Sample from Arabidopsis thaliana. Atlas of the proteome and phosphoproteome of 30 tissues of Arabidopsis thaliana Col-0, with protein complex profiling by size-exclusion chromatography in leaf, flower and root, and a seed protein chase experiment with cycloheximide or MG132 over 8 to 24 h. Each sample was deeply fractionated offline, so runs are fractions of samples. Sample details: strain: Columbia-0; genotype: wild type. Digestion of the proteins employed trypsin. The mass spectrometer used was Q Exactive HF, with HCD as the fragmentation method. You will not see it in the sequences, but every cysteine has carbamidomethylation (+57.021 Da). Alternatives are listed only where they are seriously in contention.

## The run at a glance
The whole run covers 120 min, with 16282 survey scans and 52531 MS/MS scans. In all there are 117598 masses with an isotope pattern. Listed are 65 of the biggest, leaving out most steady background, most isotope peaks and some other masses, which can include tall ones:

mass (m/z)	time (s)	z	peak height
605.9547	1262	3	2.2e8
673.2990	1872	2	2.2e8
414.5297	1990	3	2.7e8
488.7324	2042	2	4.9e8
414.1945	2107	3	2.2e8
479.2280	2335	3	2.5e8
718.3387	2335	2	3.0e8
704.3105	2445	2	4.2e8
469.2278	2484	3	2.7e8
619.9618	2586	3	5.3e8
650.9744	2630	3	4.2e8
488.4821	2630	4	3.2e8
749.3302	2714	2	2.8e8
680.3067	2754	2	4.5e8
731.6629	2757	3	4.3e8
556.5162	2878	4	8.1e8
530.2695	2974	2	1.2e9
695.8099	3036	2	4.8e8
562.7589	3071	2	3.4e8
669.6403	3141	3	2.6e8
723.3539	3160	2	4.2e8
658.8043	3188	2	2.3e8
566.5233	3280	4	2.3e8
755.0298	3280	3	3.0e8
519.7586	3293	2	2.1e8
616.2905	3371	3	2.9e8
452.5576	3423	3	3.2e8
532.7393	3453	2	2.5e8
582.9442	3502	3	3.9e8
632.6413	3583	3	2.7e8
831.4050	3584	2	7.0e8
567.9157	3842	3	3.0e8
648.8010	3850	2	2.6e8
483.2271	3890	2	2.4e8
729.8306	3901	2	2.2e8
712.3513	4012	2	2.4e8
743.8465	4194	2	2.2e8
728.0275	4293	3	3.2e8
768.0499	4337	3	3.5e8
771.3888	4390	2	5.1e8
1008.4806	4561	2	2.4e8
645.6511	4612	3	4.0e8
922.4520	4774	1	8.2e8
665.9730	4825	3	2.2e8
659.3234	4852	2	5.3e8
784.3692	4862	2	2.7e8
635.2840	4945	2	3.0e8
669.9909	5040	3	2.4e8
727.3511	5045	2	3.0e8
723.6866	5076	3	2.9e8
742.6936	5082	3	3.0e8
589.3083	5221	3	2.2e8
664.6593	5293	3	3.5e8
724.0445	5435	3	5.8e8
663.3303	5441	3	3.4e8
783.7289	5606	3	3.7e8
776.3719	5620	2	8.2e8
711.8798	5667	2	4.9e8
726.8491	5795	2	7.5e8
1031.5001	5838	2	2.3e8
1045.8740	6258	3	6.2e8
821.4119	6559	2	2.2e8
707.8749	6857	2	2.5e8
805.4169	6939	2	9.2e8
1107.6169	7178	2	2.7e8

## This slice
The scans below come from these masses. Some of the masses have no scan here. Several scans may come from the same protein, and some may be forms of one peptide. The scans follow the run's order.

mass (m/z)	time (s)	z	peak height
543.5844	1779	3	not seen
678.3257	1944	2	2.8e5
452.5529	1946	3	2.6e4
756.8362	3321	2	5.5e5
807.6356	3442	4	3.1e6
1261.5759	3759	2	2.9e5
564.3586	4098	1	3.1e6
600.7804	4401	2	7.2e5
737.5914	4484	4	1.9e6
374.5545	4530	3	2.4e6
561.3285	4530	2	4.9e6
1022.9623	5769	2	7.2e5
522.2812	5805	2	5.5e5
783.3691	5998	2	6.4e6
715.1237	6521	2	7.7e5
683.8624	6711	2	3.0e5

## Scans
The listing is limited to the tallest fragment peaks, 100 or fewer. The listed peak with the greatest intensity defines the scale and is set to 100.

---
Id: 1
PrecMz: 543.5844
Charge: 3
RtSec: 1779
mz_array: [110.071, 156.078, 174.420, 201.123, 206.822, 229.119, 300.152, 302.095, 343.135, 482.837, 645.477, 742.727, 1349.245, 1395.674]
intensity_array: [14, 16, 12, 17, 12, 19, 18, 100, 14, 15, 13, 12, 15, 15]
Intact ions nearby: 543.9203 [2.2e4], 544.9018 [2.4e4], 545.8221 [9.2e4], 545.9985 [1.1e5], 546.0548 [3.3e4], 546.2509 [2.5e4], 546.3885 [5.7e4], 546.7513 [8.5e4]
Peak identities:
mz,ion
156.078,y1
229.119,b2
300.152,b3
201.123,a2
110.071,immonium H
Peptide matches:
1) VEALSTDDNAKEAEH | 60%
2) other | 40%
From: Uveal autoantigen with coiled-coil/ankyrin (DL3935W, A0A1P8B3W0), if the peptide is right

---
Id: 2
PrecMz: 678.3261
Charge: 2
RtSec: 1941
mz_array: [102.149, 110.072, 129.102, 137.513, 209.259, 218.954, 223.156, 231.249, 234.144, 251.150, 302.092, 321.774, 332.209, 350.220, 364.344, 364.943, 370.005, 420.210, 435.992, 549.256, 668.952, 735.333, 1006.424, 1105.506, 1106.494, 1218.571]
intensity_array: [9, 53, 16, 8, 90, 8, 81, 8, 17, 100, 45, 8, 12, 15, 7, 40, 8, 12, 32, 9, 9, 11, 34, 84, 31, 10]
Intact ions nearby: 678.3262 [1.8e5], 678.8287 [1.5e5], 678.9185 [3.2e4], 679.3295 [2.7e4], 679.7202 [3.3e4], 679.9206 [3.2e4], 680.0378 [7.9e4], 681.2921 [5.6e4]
Peak identities:
mz,ion
234.144,y2
420.210,y4
549.256,y5
1006.424,y10
1105.506,y11
1218.571,y12
251.150,b2
350.220,b3
129.102,y1-H2O
332.209,b3-H2O
223.156,a2
110.072,immonium H
Peptide matches:
1) HLVGDVGEEGESK | 99%
From: Protein KINESIN LIGHT CHAIN-RELATED 2 (KLCR2, Q9LII8)

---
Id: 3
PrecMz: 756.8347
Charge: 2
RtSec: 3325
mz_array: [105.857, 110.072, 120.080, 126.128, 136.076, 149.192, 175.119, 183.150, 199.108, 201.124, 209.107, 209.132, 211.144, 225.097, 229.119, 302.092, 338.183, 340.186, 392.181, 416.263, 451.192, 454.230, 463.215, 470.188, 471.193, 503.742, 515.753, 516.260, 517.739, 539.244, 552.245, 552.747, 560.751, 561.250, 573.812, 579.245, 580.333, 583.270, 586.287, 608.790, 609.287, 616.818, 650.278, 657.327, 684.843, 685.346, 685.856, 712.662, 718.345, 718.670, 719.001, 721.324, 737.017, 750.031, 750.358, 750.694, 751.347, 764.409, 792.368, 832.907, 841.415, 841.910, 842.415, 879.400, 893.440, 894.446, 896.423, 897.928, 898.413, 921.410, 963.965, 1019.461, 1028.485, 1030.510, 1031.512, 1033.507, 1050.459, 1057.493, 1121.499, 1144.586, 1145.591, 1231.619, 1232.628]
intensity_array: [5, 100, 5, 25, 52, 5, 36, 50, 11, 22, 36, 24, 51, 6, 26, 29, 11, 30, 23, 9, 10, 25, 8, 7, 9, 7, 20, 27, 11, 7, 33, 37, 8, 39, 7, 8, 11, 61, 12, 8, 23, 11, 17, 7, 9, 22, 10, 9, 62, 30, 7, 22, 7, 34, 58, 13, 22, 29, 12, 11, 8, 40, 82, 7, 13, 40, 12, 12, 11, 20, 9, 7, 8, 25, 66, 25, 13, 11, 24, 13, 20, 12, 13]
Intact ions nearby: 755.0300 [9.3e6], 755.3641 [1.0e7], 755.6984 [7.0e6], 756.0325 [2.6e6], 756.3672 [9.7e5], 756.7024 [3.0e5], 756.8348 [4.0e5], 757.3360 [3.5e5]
Peak identities:
mz,ion
175.119,y1
451.192,y3
579.245,y4
721.324,y6
792.368,y7
921.410,y8
1050.459,y9
1121.499,y10
561.250,y10^2+
229.119,b2
392.181,b3
463.215,b4
657.327,y6-CH4SO
1057.493,y10-CH4SO
552.245,y10-H2O^2+
201.124,a2
136.076,immonium Y
552.747,y10-H2O^2+ 13C
Peptide matches:
1) DLYAEEAAAQM(ox)ER | 99%
From: Protein EXPORTIN 1B (XPO1B, F4IZR5)

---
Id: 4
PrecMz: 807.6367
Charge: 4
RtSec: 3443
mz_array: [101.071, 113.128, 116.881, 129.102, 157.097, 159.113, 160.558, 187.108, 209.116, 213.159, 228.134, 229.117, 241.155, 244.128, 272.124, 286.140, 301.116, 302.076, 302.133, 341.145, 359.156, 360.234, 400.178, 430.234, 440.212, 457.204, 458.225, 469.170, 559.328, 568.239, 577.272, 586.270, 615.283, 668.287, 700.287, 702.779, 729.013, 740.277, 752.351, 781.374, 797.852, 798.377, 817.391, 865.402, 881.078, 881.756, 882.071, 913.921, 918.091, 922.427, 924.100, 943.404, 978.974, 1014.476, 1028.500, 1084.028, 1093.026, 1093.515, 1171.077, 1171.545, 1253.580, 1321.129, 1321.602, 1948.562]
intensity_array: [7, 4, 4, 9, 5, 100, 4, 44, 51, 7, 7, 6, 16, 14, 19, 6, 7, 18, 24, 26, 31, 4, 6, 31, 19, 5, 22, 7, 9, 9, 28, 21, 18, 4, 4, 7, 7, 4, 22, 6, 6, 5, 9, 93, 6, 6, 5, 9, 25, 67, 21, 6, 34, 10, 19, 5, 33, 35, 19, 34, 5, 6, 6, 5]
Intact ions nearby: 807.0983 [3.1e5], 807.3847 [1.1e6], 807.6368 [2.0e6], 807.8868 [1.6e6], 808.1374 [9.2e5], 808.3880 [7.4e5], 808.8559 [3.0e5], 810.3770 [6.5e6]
Peak identities:
mz,ion
360.234,y3
559.328,y5
752.351,y14^2+
865.402,y16^2+
577.272,y16^3+
922.427,y17^2+
615.283,y17^3+
978.974,y18^2+
1028.500,y19^2+
1093.026,y20^2+
729.013,y20^3+
1171.077,y22^2+
1321.129,y25^2+
881.078,y25^3+
187.108,b2
302.133,b3
359.156,b4
458.225,b5
943.404,b10
1171.545,b12
913.921,y17-NH3^2+
1084.028,y20-H2O^2+
341.145,b4-H2O
440.212,b5-H2O
1253.580,b13-NH3
159.113,a2
129.102,int GV-CO
157.097,int GV
213.159,int VI
228.134,int VQ
229.117,int VE
272.124,int VN(deam)G
286.140,int EGV
301.116,int GNE
101.071,immonium Q
Peptide matches:
1) SVN(deam)GVQGNEGVEVINPEGGKEDAEEEAQKGR via the M+1 peak | 90%
From: Oxysterol-binding protein-related protein 3C (ORP3C, Q93Y40)

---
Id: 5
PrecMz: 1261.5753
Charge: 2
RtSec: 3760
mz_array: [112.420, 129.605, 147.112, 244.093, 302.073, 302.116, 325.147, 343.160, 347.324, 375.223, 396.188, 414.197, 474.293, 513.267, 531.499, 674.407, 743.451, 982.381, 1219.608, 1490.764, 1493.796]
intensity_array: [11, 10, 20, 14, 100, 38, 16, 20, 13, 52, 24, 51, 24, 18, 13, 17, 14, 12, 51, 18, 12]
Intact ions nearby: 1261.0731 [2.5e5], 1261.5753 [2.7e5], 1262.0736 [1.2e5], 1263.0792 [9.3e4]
Peak identities:
mz,ion
147.112,y1
375.223,y3
474.293,y4
674.407,y6
1219.608,y12
244.093,b2
343.160,b3
414.197,b4
513.267,b5
325.147,b3-H2O
396.188,b4-H2O
Peptide matches:
1) ENVAVDENCGDVSSDGAQSLVVEK via the M+1 peak | 90%
From: BRCT domain-containing protein At4g02110 (At4g02110, O04251)

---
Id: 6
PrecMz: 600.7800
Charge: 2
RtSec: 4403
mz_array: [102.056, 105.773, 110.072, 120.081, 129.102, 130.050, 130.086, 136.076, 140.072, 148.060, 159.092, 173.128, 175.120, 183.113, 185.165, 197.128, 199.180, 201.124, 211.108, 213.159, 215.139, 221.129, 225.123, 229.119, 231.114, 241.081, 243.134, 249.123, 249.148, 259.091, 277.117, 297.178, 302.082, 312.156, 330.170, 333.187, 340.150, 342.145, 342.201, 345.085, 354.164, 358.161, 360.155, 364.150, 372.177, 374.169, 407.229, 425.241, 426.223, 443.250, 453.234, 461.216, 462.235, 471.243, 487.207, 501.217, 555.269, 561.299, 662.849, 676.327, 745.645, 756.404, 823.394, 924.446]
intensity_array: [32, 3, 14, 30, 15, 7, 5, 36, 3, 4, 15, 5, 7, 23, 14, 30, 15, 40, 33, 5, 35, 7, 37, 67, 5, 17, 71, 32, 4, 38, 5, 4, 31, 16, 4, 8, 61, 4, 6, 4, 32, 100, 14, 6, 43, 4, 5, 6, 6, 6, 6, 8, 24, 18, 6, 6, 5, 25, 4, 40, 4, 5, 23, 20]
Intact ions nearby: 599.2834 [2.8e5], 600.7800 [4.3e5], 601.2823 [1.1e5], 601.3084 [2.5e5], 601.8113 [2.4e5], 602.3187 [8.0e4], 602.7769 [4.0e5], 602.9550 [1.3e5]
Peak identities:
mz,ion
175.120,y1
333.187,y3
462.235,y4
561.299,y5
676.327,y6
823.394,y7
924.446,y8
277.117,b2
360.155,b3-H2O
102.056,a1
249.123,a2
364.150,int TFD
120.081,immonium F
Peptide matches:
1) EFTFDVETGR | 99%
From: hypothetical protein (AT9943_LOCUS10384, A0A7G2EM64)

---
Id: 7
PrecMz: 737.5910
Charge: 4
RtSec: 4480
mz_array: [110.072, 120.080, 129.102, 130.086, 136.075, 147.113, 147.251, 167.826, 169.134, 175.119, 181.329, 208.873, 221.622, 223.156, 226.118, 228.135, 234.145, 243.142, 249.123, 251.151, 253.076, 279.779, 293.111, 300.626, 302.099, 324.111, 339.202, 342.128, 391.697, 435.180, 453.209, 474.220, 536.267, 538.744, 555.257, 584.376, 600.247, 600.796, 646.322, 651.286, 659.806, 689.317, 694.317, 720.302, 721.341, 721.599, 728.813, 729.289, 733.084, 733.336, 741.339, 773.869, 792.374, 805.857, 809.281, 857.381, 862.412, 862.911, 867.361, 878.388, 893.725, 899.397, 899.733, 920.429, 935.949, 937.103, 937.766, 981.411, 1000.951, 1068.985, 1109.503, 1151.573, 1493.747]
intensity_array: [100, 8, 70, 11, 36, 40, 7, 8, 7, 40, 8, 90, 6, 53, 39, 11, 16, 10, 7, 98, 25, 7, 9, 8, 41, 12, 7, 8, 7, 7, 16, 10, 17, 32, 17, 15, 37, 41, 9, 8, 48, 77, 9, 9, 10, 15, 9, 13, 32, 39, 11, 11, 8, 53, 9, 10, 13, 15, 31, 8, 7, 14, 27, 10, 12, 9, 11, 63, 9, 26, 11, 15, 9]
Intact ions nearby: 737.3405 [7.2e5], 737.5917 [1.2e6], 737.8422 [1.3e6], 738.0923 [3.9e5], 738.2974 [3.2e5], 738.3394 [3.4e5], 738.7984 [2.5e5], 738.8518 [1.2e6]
Peak identities:
mz,ion
147.113,y1
234.145,y2
536.267,y5
651.286,y6
867.361,y8
981.411,y9
1109.503,y10
555.257,y10^2+
733.336,y13^2+
935.949,y16^2+
1068.985,y18^2+
899.397,y23^3+
937.103,y24^3+
251.151,b2
453.209,b4
600.247,b5
300.626,b5^2+
474.220,b8^2+
538.744,b9^2+
659.806,b11^2+
741.339,b12^2+
805.857,b13^2+
862.412,b14^2+
129.102,y1-H2O
130.086,y1-NH3
792.374,b7-H2O
223.156,a2
721.341,precursor-CH4SO^4+
733.084,precursor-NH3^4+
228.135,int LN
243.142,int NK
293.111,int EY
110.072,immonium H
136.075,immonium Y
862.911,b14^2+ 13C
899.733,y23^3+ 13C
Peptide matches:
1) HLSDM(ox)PIHELEYELNKNSEDNTSSK via the M+1 peak | 98%
From: Cleavage and polyadenylation specificity factor subunit 1 (CPSF160, Q9FGR0)

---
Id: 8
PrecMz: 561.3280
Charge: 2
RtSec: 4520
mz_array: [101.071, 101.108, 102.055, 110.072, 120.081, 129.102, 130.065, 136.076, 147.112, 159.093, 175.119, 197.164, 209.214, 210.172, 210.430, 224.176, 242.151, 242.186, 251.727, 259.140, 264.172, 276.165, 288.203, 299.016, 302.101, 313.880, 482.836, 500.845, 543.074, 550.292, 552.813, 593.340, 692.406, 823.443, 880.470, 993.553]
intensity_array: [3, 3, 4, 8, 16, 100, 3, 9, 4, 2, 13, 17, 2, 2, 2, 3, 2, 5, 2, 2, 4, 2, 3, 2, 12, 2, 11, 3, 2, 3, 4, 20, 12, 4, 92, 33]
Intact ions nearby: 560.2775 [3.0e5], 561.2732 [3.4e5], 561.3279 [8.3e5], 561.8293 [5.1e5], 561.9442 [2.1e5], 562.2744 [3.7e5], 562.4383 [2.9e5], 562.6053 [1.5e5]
Peak identities:
mz,ion
175.119,y1
276.165,y2
593.340,y5
692.406,y6
823.443,y7
880.470,y8
993.553,y9
242.186,b2
259.140,y2-NH3
224.176,b2-H2O
101.108,a1
552.813,precursor-NH3^2+
120.081,immonium F
Peptide matches:
1) KIGMVGLFTR | 99%
From: Mitochondrial phosphate carrier protein 3, mitochondrial (MPT3, Q9FMU6)

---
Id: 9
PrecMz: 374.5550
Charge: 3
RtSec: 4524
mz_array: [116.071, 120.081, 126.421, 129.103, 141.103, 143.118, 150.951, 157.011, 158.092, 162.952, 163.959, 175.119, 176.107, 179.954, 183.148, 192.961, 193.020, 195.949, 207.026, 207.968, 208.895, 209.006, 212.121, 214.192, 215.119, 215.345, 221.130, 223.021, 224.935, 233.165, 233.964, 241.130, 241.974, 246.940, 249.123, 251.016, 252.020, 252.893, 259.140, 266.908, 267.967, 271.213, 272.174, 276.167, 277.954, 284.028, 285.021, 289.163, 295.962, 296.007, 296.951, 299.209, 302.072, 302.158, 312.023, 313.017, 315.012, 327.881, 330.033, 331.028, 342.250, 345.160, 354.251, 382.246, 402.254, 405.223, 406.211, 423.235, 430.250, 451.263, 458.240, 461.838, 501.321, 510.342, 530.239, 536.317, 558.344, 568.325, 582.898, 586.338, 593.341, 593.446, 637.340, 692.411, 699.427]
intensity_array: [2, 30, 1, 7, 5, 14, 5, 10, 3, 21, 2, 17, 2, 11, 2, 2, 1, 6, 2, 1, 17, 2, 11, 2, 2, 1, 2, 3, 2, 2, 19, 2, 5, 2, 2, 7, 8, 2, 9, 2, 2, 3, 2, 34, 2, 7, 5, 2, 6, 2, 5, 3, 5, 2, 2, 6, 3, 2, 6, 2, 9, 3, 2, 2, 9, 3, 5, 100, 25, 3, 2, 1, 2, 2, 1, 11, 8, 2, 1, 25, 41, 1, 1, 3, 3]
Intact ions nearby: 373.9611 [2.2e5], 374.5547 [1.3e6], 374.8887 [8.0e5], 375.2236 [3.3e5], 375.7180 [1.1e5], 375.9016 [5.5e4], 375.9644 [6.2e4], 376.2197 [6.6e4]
The same neutral mass as scan 8, at another charge and at about the same time. Recurring here: that scan's y1, y2, y5 and y6.
Peak identities:
mz,ion
175.119,y1
276.167,y2
423.235,y3
212.121,y3^2+
536.317,y4
593.341,y5
692.411,y6
299.209,b3
430.250,b4
586.338,b6
699.427,b7
158.092,y1-NH3
259.140,y2-NH3
405.223,y3-H2O
406.211,y3-NH3
141.103,b3-H2O^2+
568.325,b6-H2O
214.192,a2
271.213,a3
402.254,a4
558.344,a6
221.130,int FT-CO
249.123,int FT
345.160,int GMVG
120.081,immonium F
Peptide matches:
1) KIGMVGLFTR | 99%
From: Mitochondrial phosphate carrier protein 3, mitochondrial (MPT3, Q9FMU6)

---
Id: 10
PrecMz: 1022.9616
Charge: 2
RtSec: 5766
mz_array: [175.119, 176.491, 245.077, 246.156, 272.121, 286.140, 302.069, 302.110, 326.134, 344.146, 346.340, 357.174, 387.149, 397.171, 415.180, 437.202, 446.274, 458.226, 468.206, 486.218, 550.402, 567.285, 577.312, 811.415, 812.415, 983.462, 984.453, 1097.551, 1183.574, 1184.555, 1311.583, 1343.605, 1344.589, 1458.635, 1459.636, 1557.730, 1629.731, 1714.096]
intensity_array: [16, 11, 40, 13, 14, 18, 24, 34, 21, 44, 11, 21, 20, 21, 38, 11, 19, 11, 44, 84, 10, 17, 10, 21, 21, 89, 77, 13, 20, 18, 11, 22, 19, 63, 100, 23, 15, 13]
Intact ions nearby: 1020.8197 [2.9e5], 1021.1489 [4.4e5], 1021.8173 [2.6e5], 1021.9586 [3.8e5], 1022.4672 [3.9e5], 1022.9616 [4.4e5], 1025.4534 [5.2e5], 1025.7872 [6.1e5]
Peak identities:
mz,ion
175.119,y1
246.156,y2
446.274,y4
577.312,y5
811.415,y7
983.462,y9
1183.574,y11
1343.605,y12
1458.635,y13
245.077,b2
344.146,b3
415.180,b4
486.218,b5
326.134,b3-H2O
397.171,b4-H2O
468.206,b5-H2O
567.285,b6-H2O
458.226,a5
286.140,int DVA
357.174,int DVAA
812.415,y7 13C
1459.636,y13 13C
Peptide matches:
1) EDVAAVDCSIGDAYMSLAR via the M+2 peak | 99%
From: Protein KINESIN LIGHT CHAIN-RELATED 2 (KLCR2, Q9LII8)

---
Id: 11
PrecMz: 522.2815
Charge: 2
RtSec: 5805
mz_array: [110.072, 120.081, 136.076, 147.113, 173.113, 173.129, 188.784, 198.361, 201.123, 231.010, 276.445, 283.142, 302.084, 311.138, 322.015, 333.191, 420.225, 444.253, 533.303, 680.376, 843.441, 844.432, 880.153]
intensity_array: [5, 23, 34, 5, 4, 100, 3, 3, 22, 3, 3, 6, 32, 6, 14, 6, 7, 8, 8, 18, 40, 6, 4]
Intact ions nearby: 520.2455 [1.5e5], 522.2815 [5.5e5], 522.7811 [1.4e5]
Peak identities:
mz,ion
147.113,y1
333.191,y2
420.225,y3
533.303,y4
680.376,y5
843.441,y6
201.123,b2
173.129,a2
283.142,int YF-CO
311.138,int YF
120.081,immonium F
136.076,immonium Y
Peptide matches:
1) SIYFLSWK | 99%
From: Cleavage and polyadenylation specificity factor subunit 1 (CPSF160, Q9FGR0)

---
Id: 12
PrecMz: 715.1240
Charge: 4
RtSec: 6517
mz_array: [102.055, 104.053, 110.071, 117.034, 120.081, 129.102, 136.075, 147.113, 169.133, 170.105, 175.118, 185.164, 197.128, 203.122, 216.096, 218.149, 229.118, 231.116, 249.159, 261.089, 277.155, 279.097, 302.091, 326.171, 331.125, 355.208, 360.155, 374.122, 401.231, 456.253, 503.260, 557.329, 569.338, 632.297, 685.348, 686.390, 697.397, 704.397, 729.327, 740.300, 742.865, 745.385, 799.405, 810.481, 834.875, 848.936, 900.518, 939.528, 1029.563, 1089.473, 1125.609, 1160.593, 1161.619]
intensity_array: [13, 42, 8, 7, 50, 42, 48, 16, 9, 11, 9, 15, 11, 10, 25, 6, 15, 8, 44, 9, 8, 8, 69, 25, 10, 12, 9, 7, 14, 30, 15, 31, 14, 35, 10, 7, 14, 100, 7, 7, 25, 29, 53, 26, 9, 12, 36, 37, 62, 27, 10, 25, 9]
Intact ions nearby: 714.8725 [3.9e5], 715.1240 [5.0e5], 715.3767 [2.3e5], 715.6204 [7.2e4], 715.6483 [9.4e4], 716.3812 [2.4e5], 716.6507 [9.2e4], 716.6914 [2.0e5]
Peak identities:
mz,ion
147.113,y1
218.149,y2
355.208,y3
456.253,y4
569.338,y5
697.397,y6
810.481,y7
939.528,y8
1125.609,y10
685.348,y12^2+
742.865,y13^2+
799.405,y14^2+
848.936,y15^2+
557.329,b5
704.397,b6
401.231,b7^2+
900.518,b8
1029.563,b9
1160.593,b10
129.102,y1-H2O
686.390,b6-H2O
169.133,int PV-CO
197.128,int PV
203.122,int MV-CO
229.118,int EV
231.116,int MV
261.089,int EM
326.171,int PVE
360.155,int VEM
102.055,immonium E
104.053,immonium M
110.071,immonium H
120.081,immonium F
Peptide matches:
1) KLSEVFPVEMVIDEDSVEIQLTHAK via the M+1 peak | 99%
From: Ribonuclease 3-like protein 2 (RTL2, Q9LTQ0)

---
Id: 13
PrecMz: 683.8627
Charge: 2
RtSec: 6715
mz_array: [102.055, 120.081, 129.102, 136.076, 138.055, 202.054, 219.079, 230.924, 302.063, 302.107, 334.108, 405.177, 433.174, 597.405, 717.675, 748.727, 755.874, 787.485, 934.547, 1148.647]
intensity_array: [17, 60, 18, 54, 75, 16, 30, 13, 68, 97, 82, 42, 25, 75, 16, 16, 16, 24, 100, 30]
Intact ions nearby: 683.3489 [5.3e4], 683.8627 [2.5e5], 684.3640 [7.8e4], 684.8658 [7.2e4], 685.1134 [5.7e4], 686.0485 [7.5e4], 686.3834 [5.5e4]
Peak identities: none made
Peptide matches: no reliable match

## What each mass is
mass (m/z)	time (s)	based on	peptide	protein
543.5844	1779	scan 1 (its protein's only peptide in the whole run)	VEALSTDDNAKEAEH (uncertain)	Uveal autoantigen with coiled-coil/ankyrin (A0A1P8B3W0), if the peptide is right (rests on one peptide)
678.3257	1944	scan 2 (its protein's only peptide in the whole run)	HLVGDVGEEGESK	KLCR2 (rests on one peptide)
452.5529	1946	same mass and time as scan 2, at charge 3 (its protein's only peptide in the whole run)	HLVGDVGEEGESK	KLCR2 (rests on one peptide)
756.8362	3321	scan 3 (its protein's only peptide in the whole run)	DLYAEEAAAQM(ox)ER	XPO1B (rests on one peptide)
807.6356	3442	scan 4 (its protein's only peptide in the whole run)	SVN(deam)GVQGNEGVEVINPEGGKEDAEEEAQKGR via the M+1 peak	ORP3C (rests on one peptide)
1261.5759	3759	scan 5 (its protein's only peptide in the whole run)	ENVAVDENCGDVSSDGAQSLVVEK via the M+1 peak	At4g02110 (rests on one peptide)
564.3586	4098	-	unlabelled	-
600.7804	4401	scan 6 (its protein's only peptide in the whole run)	EFTFDVETGR	hypothetical protein (A0A7G2EM64) (rests on one peptide)
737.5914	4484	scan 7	HLSDM(ox)PIHELEYELNKNSEDNTSSK via the M+1 peak	CPSF160
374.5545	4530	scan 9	KIGMVGLFTR	MPT3
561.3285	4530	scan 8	KIGMVGLFTR	MPT3
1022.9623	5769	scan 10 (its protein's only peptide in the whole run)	EDVAAVDCSIGDAYMSLAR via the M+2 peak	KLCR2 (rests on one peptide)
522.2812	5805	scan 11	SIYFLSWK	CPSF160
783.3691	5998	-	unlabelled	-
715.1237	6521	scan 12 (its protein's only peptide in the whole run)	KLSEVFPVEMVIDEDSVEIQLTHAK via the M+1 peak	RTL2 (rests on one peptide)
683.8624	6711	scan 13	unlabelled	-

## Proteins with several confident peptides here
- Scans 2 and 10: 2 peptides of Protein KINESIN LIGHT CHAIN-RELATED 2 (KLCR2, Q9LII8). These scans cover residues 77-89 and 366-384 of its 663 residues.
- Scans 7 and 11: 2 peptides of Cleavage and polyadenylation specificity factor subunit 1 (CPSF160, Q9FGR0). These scans cover residues 814-838 and 1236-1243 of its 1442 residues.